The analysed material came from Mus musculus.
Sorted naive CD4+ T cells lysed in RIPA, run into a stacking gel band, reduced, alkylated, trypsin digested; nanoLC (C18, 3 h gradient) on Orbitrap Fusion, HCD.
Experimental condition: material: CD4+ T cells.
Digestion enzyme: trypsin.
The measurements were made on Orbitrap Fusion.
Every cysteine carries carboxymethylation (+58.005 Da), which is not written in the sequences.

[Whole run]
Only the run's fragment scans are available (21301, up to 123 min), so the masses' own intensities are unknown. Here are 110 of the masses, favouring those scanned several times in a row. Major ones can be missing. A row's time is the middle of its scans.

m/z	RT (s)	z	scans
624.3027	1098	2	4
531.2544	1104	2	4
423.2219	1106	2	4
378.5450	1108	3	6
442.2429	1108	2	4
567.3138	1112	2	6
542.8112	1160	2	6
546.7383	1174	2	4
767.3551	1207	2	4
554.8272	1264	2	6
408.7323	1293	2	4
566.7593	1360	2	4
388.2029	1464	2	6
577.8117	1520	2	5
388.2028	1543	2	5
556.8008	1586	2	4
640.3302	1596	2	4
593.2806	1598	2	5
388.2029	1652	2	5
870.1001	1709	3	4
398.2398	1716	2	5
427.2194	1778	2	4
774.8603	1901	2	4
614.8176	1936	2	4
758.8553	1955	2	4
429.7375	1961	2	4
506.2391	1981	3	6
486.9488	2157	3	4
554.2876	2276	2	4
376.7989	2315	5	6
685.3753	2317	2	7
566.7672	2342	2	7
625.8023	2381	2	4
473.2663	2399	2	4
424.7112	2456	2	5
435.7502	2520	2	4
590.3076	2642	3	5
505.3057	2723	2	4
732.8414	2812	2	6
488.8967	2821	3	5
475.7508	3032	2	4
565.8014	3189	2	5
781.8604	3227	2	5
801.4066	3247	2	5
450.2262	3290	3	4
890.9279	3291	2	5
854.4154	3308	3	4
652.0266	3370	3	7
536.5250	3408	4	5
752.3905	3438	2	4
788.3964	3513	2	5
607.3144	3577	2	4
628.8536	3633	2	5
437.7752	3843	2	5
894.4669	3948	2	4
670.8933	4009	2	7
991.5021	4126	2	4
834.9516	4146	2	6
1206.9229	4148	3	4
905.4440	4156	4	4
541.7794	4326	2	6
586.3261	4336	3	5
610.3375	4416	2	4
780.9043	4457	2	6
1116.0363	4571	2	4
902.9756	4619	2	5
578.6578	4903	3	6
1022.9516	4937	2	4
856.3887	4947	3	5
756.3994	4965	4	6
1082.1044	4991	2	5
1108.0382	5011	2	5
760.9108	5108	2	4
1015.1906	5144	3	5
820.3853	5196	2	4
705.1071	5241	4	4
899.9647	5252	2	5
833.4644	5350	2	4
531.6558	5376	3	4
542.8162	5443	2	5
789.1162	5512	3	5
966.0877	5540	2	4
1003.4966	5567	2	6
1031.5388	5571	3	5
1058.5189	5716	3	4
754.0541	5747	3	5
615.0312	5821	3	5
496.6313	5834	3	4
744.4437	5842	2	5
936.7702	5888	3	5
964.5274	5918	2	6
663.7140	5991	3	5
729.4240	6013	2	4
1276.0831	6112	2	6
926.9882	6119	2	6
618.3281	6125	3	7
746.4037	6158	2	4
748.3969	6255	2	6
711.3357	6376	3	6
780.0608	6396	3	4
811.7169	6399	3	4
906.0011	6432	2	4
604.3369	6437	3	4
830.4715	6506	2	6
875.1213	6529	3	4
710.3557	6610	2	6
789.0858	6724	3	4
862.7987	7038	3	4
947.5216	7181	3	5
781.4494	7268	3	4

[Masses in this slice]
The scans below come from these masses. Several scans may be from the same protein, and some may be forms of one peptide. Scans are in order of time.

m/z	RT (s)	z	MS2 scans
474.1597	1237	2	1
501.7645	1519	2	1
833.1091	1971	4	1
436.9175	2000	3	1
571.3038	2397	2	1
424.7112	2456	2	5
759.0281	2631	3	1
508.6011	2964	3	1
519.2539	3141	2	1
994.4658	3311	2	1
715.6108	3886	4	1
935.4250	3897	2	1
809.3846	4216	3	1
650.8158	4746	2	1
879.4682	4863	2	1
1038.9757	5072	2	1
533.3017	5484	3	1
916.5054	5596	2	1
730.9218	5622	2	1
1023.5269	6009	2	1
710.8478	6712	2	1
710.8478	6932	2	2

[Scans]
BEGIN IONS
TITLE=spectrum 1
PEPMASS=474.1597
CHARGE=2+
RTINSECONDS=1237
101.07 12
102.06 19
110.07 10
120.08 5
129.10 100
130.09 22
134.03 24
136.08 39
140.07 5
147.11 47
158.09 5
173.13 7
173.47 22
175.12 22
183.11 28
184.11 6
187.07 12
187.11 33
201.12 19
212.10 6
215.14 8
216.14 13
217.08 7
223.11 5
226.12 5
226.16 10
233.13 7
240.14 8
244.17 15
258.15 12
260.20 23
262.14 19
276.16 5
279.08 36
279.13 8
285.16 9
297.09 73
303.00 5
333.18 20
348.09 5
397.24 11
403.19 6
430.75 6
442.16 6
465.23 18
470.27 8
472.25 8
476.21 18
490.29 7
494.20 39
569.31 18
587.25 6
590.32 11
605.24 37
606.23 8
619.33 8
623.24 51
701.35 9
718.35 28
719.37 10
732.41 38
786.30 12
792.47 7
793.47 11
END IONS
Sequence: CYECGEK
Match confidence: 0.99
Source protein: Serine/arginine-rich splicing factor 7 (Srsf7, Q8BL97)
Ion assignments: 147.11 is y1, 276.16 is y2, 333.18 is y3, 494.20 is y4, 623.24 is y5, 786.30 is y6, 129.10 is y1-H2O, 130.09 is y1-NH3, 258.15 is y2-H2O, 605.24 is y5-H2O, 134.03 is a1, 297.09 is a2, 102.06 is imm. E, 136.08 is imm. Y

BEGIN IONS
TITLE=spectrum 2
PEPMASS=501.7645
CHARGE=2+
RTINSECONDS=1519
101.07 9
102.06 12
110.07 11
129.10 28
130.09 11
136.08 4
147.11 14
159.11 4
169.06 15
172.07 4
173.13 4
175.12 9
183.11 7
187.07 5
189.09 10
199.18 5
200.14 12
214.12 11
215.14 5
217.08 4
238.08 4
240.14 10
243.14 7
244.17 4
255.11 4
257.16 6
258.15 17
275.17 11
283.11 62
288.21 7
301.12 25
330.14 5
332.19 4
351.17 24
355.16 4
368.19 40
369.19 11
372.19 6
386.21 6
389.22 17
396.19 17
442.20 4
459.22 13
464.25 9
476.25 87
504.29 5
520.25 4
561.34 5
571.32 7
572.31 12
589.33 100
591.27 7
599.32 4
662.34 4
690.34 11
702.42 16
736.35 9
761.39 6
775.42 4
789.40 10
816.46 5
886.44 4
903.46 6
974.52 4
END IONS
Sequence: EGNILSNQK
Match confidence: 0.99
Source protein: DNA fragmentation factor subunit alpha (Dffa, O54786)
Ion assignments: 147.11 is y1, 275.17 is y2, 389.22 is y3, 476.25 is y4, 589.33 is y5, 702.42 is y6, 816.46 is y7, 187.07 is b2, 301.12 is b3, 129.10 is y1-H2O, 130.09 is y1-NH3, 257.16 is y2-H2O, 258.15 is y2-NH3, 372.19 is y3-NH3, 459.22 is y4-NH3, 571.32 is y5-H2O, 572.31 is y5-NH3, 169.06 is b2-H2O, 283.11 is b3-H2O, 396.19 is b4-H2O, 102.06 is a1, 172.07 is int. GN, 330.14 is int. SNQ, 101.07 is imm. Q

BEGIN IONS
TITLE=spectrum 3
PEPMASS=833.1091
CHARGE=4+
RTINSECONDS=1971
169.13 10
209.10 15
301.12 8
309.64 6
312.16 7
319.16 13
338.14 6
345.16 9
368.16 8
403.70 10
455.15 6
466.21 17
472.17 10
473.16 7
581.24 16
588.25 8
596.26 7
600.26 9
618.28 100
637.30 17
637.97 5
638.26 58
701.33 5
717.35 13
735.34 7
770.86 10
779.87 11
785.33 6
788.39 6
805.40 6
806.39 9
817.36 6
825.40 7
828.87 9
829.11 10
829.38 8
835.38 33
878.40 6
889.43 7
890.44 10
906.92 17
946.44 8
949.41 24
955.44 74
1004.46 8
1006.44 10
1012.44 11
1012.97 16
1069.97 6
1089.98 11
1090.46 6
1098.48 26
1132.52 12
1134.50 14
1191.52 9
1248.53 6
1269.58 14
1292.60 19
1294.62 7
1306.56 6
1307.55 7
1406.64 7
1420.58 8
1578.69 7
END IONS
Sequence: HAEQNGPVDGQGDNPGSQAAEHGADTAVPSDGDK via the M+1 peak
Match confidence: 0.90
Source protein: Heat shock 70 kDa protein 4 (Hspa4, Q61316)
Ion assignments: 319.16 is y3, 618.28 is y6, 309.64 is y6 2+, 717.35 is y7, 788.39 is y8, 889.43 is y9, 1004.46 is y10, 1132.52 is y12, 1269.58 is y13, 735.34 is y15 2+, 770.86 is y16 2+, 878.40 is y18 2+, 906.92 is y19 2+, 955.44 is y20 2+, 637.30 is y20 3+, 1069.97 is y22 2+, 1098.48 is y23 2+, 1248.53 is y26 2+, 209.10 is b2, 338.14 is b3, 466.21 is b4, 1306.56 is b27 2+, 600.26 is y6-H2O, 946.44 is y20-H2O 2+, 1089.98 is b22-H2O 2+, 1090.46 is b22-NH3 2+, 301.12 is int. DGQ, 312.16 is int. PVD, 472.17 is int. PSDGD, 890.44 is y9 M+1

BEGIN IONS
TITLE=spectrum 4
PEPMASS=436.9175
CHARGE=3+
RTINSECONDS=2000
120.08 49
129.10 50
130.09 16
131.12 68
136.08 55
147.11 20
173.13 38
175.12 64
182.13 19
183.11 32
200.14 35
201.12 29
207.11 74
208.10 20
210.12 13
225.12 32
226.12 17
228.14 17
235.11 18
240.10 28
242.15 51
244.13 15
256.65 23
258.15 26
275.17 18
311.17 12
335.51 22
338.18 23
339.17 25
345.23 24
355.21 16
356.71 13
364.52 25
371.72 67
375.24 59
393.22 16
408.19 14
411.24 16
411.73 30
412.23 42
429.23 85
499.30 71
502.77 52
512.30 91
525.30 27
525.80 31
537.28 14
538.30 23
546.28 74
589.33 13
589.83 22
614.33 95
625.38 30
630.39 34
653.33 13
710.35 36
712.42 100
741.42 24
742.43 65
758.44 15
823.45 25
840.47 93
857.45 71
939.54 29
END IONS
Sequence: LQQVQSLHSLR
Match confidence: 0.99
Source protein: DNA fragmentation factor subunit alpha (Dffa, O54786)
Ion assignments: 175.12 is y1, 375.24 is y3, 512.30 is y4, 256.65 is y4 2+, 625.38 is y5, 712.42 is y6, 356.71 is y6 2+, 840.47 is y7, 939.54 is y8, 242.15 is b2, 823.45 is y7-NH3, 411.73 is y7-H2O 2+, 412.23 is y7-NH3 2+, 525.30 is y9-H2O 2+, 525.80 is y9-NH3 2+, 589.33 is y10-H2O 2+, 225.12 is b2-NH3, 502.77 is b9-NH3 2+, 338.18 is int. SLH

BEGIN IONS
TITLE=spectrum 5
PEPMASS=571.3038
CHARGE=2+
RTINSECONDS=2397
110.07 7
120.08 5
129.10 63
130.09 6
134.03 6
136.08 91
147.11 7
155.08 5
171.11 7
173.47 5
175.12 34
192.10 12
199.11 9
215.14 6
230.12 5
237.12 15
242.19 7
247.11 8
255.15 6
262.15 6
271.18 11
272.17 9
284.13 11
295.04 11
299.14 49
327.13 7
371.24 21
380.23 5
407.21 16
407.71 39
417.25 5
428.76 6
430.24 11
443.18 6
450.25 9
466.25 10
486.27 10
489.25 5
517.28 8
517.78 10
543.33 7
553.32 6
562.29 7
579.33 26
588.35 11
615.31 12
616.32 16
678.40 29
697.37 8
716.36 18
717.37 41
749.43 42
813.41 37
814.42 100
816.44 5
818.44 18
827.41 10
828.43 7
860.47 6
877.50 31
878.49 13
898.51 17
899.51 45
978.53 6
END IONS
Sequence: YTQAVIQYR
Match confidence: 0.99
Source protein: Peptidyl-prolyl cis-trans isomerase FKBP5 (Fkbp5, Q64378)
Ion assignments: 175.12 is y1, 466.25 is y3, 579.33 is y4, 678.40 is y5, 749.43 is y6, 877.50 is y7, 978.53 is y8, 860.47 is y7-NH3, 247.11 is b2-H2O, 237.12 is a2, 136.08 is imm. Y
Probable co-eluting peptide: YYPTEDVPR [z=2] - 272.17 is y2, 327.13 is b2, 371.24 is y3, 486.27 is y4, 615.31 is y5, 716.36 is y6, 813.41 is y7

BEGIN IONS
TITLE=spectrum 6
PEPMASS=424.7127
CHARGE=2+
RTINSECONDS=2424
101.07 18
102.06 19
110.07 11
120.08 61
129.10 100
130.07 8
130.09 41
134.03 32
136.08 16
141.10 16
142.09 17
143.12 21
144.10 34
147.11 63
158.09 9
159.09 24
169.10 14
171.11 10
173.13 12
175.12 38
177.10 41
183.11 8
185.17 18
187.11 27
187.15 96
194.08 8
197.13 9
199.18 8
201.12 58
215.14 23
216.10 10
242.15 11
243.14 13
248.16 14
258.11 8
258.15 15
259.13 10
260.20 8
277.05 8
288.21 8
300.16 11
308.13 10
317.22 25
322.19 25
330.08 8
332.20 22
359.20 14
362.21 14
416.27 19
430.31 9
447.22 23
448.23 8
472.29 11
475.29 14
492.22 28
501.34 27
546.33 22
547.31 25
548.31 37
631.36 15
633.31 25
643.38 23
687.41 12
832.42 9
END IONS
Sequence: CGEALGLK
Match confidence: 0.99
Source protein: General transcription factor II-I (Gtf2i, Q9ESZ8)
Ion assignments: 147.11 is y1, 260.20 is y2, 317.22 is y3, 430.31 is y4, 501.34 is y5, 687.41 is y7, 129.10 is y1-H2O, 130.09 is y1-NH3, 330.08 is b3-H2O, 134.03 is a1, 102.06 is imm. E

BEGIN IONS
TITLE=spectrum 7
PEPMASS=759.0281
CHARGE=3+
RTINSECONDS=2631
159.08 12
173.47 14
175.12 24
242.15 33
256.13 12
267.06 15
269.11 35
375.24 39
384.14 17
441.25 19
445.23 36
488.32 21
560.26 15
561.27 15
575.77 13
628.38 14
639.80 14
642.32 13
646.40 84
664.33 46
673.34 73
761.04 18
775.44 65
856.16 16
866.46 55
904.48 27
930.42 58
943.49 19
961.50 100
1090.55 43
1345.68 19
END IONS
Sequence: LQAQTSEGDPGTEGEEGTITVR
Match confidence: 0.99
Source protein: 7SK snRNA methylphosphate capping enzyme (Mepce, Q8K3A9)
Ion assignments: 175.12 is y1, 375.24 is y3, 488.32 is y4, 646.40 is y6, 775.44 is y7, 904.48 is y8, 961.50 is y9, 1090.55 is y10, 1345.68 is y13, 673.34 is y13 2+, 242.15 is b2, 441.25 is b4, 930.42 is b9, 628.38 is y6-H2O, 943.49 is y9-H2O, 664.33 is y13-H2O 2+, 159.08 is int. GT

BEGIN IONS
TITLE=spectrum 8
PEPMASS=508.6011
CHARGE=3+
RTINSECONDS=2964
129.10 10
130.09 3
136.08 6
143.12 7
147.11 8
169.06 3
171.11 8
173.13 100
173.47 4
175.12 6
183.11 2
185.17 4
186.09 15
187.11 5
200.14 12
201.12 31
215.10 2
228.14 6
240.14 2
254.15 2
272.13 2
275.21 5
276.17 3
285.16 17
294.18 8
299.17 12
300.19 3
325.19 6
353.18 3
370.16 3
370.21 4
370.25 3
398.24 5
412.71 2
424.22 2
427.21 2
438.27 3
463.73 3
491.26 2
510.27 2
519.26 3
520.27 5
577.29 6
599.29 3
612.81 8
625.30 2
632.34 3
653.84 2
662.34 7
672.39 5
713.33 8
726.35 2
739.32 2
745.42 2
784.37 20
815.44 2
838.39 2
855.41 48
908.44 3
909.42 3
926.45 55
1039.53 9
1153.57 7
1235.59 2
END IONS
Sequence: SLVANLAAANCYKK
Match confidence: 0.99
Source protein: Adenosine kinase (Adk, P55264)
Ion assignments: 147.11 is y1, 275.21 is y2, 438.27 is y3, 599.29 is y4, 713.33 is y5, 784.37 is y6, 855.41 is y7, 926.45 is y8, 463.73 is y8 2+, 1039.53 is y9, 520.27 is y9 2+, 1153.57 is y10, 577.29 is y10 2+, 612.81 is y11 2+, 662.34 is y12 2+, 201.12 is b2, 300.19 is b3, 129.10 is y1-H2O, 130.09 is y1-NH3, 838.39 is y7-NH3, 909.42 is y8-NH3, 653.84 is y12-NH3 2+, 183.11 is b2-H2O, 173.13 is a2, 143.12 is int. VA-CO, 171.11 is int. VA, 186.09 is int. AN, 200.14 is int. NL-CO, 228.14 is int. NL, 285.16 is int. VAN, 299.17 is int. ANL, 370.21 is int. ANLA, 398.24 is int. LVAN, 136.08 is imm. Y

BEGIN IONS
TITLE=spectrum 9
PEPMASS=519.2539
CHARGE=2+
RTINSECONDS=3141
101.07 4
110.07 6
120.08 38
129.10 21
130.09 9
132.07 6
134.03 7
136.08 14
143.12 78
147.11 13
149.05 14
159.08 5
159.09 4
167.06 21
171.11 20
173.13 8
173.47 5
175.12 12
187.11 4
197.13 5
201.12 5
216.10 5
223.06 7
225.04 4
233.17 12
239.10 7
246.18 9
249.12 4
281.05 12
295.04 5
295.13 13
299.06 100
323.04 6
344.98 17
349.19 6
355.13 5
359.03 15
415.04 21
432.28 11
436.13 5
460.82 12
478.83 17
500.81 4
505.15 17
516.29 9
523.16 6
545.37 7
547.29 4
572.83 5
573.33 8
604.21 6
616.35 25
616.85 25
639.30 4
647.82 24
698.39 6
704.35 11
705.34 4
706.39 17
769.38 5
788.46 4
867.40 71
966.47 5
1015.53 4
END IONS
Sequence: AVCCLSVVK
Match confidence: 0.99
Source protein: THUMP domain-containing protein 1 (Thumpd1, Q99J36)
Ion assignments: 147.11 is y1, 246.18 is y2, 432.28 is y4, 545.37 is y5, 706.39 is y6, 867.40 is y7, 966.47 is y8, 171.11 is b2, 129.10 is y1-H2O, 130.09 is y1-NH3, 143.12 is a2, 436.13 is int. CCL, 523.16 is int. CCLS

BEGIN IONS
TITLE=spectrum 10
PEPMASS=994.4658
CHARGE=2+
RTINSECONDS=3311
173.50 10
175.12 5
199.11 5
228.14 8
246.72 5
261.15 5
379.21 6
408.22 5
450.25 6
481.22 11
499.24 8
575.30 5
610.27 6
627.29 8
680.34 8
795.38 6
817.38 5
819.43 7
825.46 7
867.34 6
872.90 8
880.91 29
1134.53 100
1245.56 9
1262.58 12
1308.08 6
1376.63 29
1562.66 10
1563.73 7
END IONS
Sequence: LNPTWNQPNQDTEAGFR
Match confidence: 0.99
Source protein: MYG1 exonuclease (Myg1, Q9JK81)
Ion assignments: 175.12 is y1, 379.21 is y3, 450.25 is y4, 680.34 is y6, 1134.53 is y10, 1262.58 is y11, 1376.63 is y12, 880.91 is y15 2+, 228.14 is b2, 1245.56 is y11-NH3, 408.22 is b4-H2O, 199.11 is int. PT, 627.29 is int. PTWNQ

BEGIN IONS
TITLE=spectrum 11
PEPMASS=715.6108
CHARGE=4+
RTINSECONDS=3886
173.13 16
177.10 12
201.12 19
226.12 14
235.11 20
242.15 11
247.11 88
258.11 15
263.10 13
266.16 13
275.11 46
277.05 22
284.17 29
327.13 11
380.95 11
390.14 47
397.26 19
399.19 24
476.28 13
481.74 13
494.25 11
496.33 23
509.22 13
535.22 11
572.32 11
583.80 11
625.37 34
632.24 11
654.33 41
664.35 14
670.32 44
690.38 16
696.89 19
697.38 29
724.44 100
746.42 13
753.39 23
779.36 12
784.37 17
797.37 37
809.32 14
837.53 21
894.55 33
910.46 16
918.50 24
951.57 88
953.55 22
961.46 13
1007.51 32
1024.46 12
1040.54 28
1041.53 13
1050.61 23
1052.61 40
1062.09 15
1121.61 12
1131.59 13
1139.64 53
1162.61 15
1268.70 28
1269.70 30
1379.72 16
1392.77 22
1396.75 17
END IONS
Sequence: ICDFSNASKPQTIQESTGGIVEVLHK
Match confidence: 0.99
Source protein: Peroxisomal multifunctional enzyme type 2 (Hsd17b4, P51660)
Ion assignments: 284.17 is y2, 397.26 is y3, 496.33 is y4, 625.37 is y5, 724.44 is y6, 242.15 is y6 3+, 837.53 is y7, 894.55 is y8, 951.57 is y9, 476.28 is y9 2+, 1052.61 is y10, 1139.64 is y11, 1268.70 is y12, 1396.75 is y13, 918.50 is y17 2+, 275.11 is b2, 390.14 is b3, 809.32 is b7, 1024.46 is b9, 266.16 is y2-H2O, 1379.72 is y13-NH3, 746.42 is y14-H2O 2+, 247.11 is a2, 226.12 is int. PQ, 235.11 is int. FS, 258.11 is int. QE, 263.10 is int. DF, 277.05 is int. CD, 1269.70 is y12 M+1

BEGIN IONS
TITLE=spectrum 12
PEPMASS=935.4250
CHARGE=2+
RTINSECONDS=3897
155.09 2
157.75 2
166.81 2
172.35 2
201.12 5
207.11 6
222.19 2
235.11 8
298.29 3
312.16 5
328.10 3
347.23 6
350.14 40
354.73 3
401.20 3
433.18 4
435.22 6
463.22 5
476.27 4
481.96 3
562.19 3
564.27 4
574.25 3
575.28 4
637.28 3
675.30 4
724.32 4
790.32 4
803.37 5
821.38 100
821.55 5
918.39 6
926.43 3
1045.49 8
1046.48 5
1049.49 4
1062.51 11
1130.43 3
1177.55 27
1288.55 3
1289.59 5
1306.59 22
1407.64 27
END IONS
Sequence: YADLTEDQLPSCESLK
Match confidence: 0.99
Source protein: Phosphoglycerate mutase 1 (Pgam1, Q9DBJ1)
Ion assignments: 347.23 is y3, 476.27 is y4, 637.28 is y5, 724.32 is y6, 821.38 is y7, 1062.51 is y9, 1177.55 is y10, 1306.59 is y11, 1407.64 is y12, 235.11 is b2, 350.14 is b3, 463.22 is b4, 564.27 is b5, 1049.49 is b9, 1045.49 is y9-NH3, 675.30 is b6-H2O, 918.39 is b8-H2O, 207.11 is a2, 435.22 is a4, 201.12 is int. SL

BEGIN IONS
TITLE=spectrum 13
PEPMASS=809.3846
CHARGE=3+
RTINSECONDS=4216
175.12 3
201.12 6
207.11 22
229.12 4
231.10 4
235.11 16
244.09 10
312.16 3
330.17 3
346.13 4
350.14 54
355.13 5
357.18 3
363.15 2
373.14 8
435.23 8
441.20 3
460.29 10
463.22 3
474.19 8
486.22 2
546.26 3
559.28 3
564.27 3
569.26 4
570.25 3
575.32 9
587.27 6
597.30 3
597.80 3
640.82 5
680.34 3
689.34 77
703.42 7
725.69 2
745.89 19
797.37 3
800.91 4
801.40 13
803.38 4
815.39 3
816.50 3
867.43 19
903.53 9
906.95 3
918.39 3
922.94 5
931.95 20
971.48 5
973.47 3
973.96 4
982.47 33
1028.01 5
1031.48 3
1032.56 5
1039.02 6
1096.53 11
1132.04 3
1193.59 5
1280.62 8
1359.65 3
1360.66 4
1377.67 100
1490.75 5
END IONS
Compared with scan 12, this peptide measures about 556.30 Da heavier. Shared peaks include that scan's b2, b3, b4 and b5. Shifted by that mass: that scan's y3 to 903.53 (y8 here), y5 to 1193.59 (y10 here), y6 to 1280.62 (y11 here), y7 to 1377.67 (y12 here).
Sequence: YADLTEDQLPSCESLKDTIAR
Match confidence: 0.99
Source protein: Phosphoglycerate mutase 1 (Pgam1, Q9DBJ1)
Ion assignments: 175.12 is y1, 460.29 is y4, 575.32 is y5, 703.42 is y6, 816.50 is y7, 903.53 is y8, 1193.59 is y10, 597.30 is y10 2+, 1280.62 is y11, 640.82 is y11 2+, 1377.67 is y12, 689.34 is y12 2+, 1490.75 is y13, 745.89 is y13 2+, 867.43 is y15 2+, 931.95 is y16 2+, 982.47 is y17 2+, 1039.02 is y18 2+, 1096.53 is y19 2+, 1132.04 is y20 2+, 235.11 is b2, 350.14 is b3, 463.22 is b4, 564.27 is b5, 1359.65 is y12-H2O, 1360.66 is y12-NH3, 680.34 is y12-H2O 2+, 800.91 is y14-H2O 2+, 801.40 is y14-NH3 2+, 922.94 is y16-H2O 2+, 973.47 is y17-H2O 2+, 973.96 is y17-NH3 2+, 546.26 is b5-H2O, 918.39 is b8-H2O, 1031.48 is b9-H2O, 207.11 is a2, 435.23 is a4, 803.38 is precursor-H2O 3+, 201.12 is int. SL, 229.12 is int. DL, 231.10 is int. TE, 244.09 is int. DQ, 312.16 is int. DLT-H2O, 330.17 is int. DLT, 346.13 is int. TED, 355.13 is int. EDQ-H2O, 357.18 is int. DQL, 373.14 is int. EDQ, 474.19 is int. TEDQ, 486.22 is int. EDQL, 597.80 is y10 2+ M+1

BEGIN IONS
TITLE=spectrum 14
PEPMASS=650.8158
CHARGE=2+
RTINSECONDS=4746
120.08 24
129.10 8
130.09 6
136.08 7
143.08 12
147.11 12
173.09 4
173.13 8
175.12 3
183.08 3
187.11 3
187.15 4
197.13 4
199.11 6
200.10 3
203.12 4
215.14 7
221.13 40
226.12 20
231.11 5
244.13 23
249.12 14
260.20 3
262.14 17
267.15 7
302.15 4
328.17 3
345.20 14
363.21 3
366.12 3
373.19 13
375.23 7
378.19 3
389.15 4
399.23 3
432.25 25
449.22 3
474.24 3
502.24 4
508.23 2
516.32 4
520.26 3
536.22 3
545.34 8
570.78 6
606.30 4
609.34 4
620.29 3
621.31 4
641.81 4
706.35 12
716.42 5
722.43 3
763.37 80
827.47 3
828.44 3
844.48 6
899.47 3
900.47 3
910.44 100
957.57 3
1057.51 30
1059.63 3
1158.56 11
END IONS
Sequence: AATFFGCIGIDK
Match confidence: 0.99
Source protein: Adenosine kinase (Adk, P55264)
Ion assignments: 147.11 is y1, 262.14 is y2, 375.23 is y3, 432.25 is y4, 545.34 is y5, 706.35 is y6, 763.37 is y7, 910.44 is y8, 1057.51 is y9, 1158.56 is y10, 143.08 is b2, 244.13 is b3, 129.10 is y1-H2O, 130.09 is y1-NH3, 570.78 is y10-H2O 2+, 606.30 is y11-H2O 2+, 226.12 is b3-H2O, 373.19 is b4-H2O, 520.26 is b5-H2O, 641.81 is precursor-H2O 2+, 173.09 is int. AT, 221.13 is int. TF-CO, 231.11 is int. TF-H2O, 249.12 is int. TF, 366.12 is int. FGC, 389.15 is int. GCIG, 399.23 is int. IGID, 120.08 is imm. F

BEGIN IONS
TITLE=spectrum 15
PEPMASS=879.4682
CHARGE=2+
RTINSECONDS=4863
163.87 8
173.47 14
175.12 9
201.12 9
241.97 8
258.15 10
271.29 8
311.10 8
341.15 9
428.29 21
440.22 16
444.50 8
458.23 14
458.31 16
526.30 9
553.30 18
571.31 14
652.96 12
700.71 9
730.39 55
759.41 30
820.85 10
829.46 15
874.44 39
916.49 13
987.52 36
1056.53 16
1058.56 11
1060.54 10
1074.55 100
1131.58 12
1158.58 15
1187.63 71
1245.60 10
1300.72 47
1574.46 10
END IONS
Sequence: EATGVLLSIDGEDGIIR
Match confidence: 0.99
Source protein: Transcription elongation factor SPT5 (Supt5h, O55201)
Ion assignments: 175.12 is y1, 458.31 is y4, 759.41 is y7, 874.44 is y8, 987.52 is y9, 1074.55 is y10, 1187.63 is y11, 1300.72 is y12, 458.23 is b5, 571.31 is b6, 1056.53 is y10-H2O, 341.15 is b4-H2O, 440.22 is b5-H2O, 553.30 is b6-H2O, 201.12 is int. LS, 258.15 is int. TGV

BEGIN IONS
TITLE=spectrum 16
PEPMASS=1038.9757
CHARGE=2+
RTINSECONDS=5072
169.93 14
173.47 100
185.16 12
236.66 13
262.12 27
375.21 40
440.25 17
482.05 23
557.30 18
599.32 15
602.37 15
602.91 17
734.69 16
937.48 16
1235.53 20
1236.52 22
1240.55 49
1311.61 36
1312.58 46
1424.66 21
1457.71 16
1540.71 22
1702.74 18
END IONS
Sequence: NFLYDIAGCSGNFTVQNR
Match confidence: 0.60
Source protein: GMP synthase [glutamine-hydrolyzing] (Gmps, Q3THK7), if the peptide is right
Ion assignments: 1240.55 is y11, 262.12 is b2, 375.21 is b3

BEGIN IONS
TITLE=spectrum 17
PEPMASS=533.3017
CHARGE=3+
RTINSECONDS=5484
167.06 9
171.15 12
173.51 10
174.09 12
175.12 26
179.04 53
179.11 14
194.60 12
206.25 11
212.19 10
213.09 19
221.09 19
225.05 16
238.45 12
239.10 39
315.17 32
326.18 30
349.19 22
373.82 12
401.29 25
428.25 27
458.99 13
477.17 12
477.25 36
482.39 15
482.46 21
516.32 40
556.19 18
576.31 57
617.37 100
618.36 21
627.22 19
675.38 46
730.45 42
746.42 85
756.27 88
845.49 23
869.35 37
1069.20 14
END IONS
Sequence: NSLLPDIVAVVQSSR
Match confidence: 0.99
Source protein: Cancer-related nucleoside-triphosphatase homolog (Ntpcr, Q9CQA9)
Ion assignments: 175.12 is y1, 349.19 is y3, 477.25 is y4, 576.31 is y5, 675.38 is y6, 746.42 is y7, 845.49 is y8, 315.17 is b3, 428.25 is b4, 174.09 is a2, 326.18 is int. LPD

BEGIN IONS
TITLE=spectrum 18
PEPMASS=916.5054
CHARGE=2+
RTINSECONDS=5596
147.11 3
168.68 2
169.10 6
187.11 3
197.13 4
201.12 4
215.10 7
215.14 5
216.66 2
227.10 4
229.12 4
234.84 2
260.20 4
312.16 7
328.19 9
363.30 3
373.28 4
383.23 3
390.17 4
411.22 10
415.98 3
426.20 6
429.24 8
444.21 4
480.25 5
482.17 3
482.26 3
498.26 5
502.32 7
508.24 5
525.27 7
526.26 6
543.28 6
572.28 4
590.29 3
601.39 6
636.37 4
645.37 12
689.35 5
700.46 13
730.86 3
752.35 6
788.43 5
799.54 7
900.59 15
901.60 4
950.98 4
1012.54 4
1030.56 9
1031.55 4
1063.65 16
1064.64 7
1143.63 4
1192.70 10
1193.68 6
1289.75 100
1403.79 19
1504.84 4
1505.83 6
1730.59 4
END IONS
Sequence: VDLTNPEYTVVVEIIK
Match confidence: 0.99
Source protein: THUMP domain-containing protein 1 (Thumpd1, Q99J36)
Ion assignments: 147.11 is y1, 260.20 is y2, 373.28 is y3, 502.32 is y4, 601.39 is y5, 700.46 is y6, 799.54 is y7, 900.59 is y8, 1063.65 is y9, 1192.70 is y10, 1289.75 is y11, 645.37 is y11 2+, 1403.79 is y12, 1504.84 is y13, 215.10 is b2, 328.19 is b3, 429.24 is b4, 543.28 is b5, 636.37 is y11-H2O 2+, 411.22 is b4-H2O, 525.27 is b5-H2O, 526.26 is b5-NH3, 752.35 is b7-NH3, 187.11 is a2, 197.13 is int. LT-H2O, 201.12 is int. TV, 215.14 is int. LT, 227.10 is int. PE, 229.12 is int. DL, 390.17 is int. PEY, 444.21 is int. DLTN, 689.35 is int. PEYTVV, 1505.83 is y13 M+1

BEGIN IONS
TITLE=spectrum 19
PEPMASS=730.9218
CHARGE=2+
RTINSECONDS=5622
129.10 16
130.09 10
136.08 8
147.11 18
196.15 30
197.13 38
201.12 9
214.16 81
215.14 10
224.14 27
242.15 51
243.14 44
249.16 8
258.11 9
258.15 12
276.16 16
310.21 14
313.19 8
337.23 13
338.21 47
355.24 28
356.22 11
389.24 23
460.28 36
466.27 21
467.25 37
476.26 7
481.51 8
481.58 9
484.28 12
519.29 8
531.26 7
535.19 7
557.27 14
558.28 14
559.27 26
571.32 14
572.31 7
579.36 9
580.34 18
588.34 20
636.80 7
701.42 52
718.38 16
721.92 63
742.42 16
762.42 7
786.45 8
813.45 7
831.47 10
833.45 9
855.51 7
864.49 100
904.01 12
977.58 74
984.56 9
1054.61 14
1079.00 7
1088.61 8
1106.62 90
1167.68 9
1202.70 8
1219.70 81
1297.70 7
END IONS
Sequence: QLLELYLQALEK
Match confidence: 0.99
Source protein: DNA fragmentation factor subunit alpha (Dffa, O54786)
Ion assignments: 147.11 is y1, 276.16 is y2, 389.24 is y3, 460.28 is y4, 588.34 is y5, 701.42 is y6, 864.49 is y7, 977.58 is y8, 1106.62 is y9, 1219.70 is y10, 242.15 is b2, 355.24 is b3, 484.28 is b4, 129.10 is y1-H2O, 130.09 is y1-NH3, 258.15 is y2-H2O, 571.32 is y5-NH3, 1088.61 is y9-H2O, 224.14 is b2-H2O, 337.23 is b3-H2O, 338.21 is b3-NH3, 466.27 is b4-H2O, 467.25 is b4-NH3, 579.36 is b5-H2O, 580.34 is b5-NH3, 742.42 is b6-H2O, 855.51 is b7-H2O, 1054.61 is b9-H2O, 1167.68 is b10-H2O, 214.16 is a2, 721.92 is precursor-H2O 2+, 215.14 is int. LE-CO, 243.14 is int. LE, 313.19 is int. LQA, 356.22 is int. LLE, 476.26 is int. YLQA, 136.08 is imm. Y

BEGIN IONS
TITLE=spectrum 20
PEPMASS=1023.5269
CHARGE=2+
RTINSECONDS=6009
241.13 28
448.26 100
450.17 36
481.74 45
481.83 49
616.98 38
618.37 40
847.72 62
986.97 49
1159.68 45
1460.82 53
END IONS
Sequence: IPCDVTEAEVISLGLPFGK
Match confidence: 0.60
Source protein: Polypyrimidine tract-binding protein 3 (Ptbp3, Q8BHD7), if the peptide is right
Ion assignments: 448.26 is y4, 618.37 is y6, 1159.68 is y11, 1460.82 is y14

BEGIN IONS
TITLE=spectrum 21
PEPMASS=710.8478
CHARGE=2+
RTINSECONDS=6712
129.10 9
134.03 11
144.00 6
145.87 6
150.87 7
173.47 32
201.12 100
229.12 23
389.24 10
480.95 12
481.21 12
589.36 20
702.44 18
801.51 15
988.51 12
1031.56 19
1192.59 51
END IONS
Sequence: DLDELM[Oxidation]EAVLEK
Match confidence: 0.60
Source protein: Epithelial sodium channel subunit beta (Scnn1b, Q9WU38), if the peptide is right
Ion assignments: 389.24 is y3, 1192.59 is y10, 229.12 is b2, 129.10 is y1-H2O, 201.12 is a2

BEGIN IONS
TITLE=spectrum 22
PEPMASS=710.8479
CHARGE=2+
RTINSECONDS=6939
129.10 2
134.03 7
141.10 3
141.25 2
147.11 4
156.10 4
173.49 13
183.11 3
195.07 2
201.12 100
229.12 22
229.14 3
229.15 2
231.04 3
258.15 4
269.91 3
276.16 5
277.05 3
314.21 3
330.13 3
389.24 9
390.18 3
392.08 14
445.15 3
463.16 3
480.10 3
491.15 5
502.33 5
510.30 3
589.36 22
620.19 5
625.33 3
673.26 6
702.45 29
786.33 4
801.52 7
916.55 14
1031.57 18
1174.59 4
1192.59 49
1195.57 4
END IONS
Sequence: DLDELM[Oxidation]EAVLEK
Match confidence: 0.90
Source protein: Epithelial sodium channel subunit beta (Scnn1b, Q9WU38)
Ion assignments: 147.11 is y1, 276.16 is y2, 389.24 is y3, 1192.59 is y10, 229.12 is b2, 129.10 is y1-H2O, 258.15 is y2-H2O, 201.12 is a2

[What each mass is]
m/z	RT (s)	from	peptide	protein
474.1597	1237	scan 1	CYECGEK	Srsf7
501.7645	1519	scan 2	EGNILSNQK	Dffa
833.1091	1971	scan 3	HAEQNGPVDGQGDNPGSQAAEHGADTAVPSDGDK via the M+1 peak	Hspa4
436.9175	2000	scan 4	LQQVQSLHSLR	Dffa
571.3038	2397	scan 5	YTQAVIQYR	Fkbp5
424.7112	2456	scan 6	CGEALGLK	Gtf2i
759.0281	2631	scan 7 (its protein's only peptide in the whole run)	LQAQTSEGDPGTEGEEGTITVR	Mepce (rests on one peptide)
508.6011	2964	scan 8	SLVANLAAANCYKK	Adk
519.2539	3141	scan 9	AVCCLSVVK	Thumpd1
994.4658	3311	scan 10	LNPTWNQPNQDTEAGFR	Myg1
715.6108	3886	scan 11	ICDFSNASKPQTIQESTGGIVEVLHK	Hsd17b4
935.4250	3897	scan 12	YADLTEDQLPSCESLK	Pgam1
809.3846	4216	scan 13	YADLTEDQLPSCESLKDTIAR	Pgam1
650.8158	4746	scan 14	AATFFGCIGIDK	Adk
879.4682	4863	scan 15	EATGVLLSIDGEDGIIR	Supt5h
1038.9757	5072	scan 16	NFLYDIAGCSGNFTVQNR (uncertain)	Gmps, if the peptide is right
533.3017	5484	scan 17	NSLLPDIVAVVQSSR	Ntpcr
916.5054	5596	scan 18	VDLTNPEYTVVVEIIK	Thumpd1
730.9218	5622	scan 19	QLLELYLQALEK	Dffa
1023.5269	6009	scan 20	IPCDVTEAEVISLGLPFGK (uncertain)	Ptbp3, if the peptide is right
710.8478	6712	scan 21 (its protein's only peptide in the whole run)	DLDELM[Oxidation]EAVLEK (uncertain)	Scnn1b, if the peptide is right (rests on one peptide)
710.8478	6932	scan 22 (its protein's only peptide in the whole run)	DLDELM[Oxidation]EAVLEK	Scnn1b (rests on one peptide)

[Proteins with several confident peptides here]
- Scans 2, 4 and 19: 3 peptides of DNA fragmentation factor subunit alpha (Dffa, O54786). These scans cover residues 190-210 and 297-307 of its 331 residues.
- Scans 8 and 14: 2 peptides of Adenosine kinase (Adk, P55264). These scans cover residues 99-110 and 149-162 of its 361 residues.
- Scans 9 and 18: 2 peptides of THUMP domain-containing protein 1 (Thumpd1, Q99J36). These scans cover residues 230-254 of its 350 residues.
- Scans 12 and 13: 2 peptides of Phosphoglycerate mutase 1 (Pgam1, Q9DBJ1). These scans cover residues 142-162 of its 254 residues.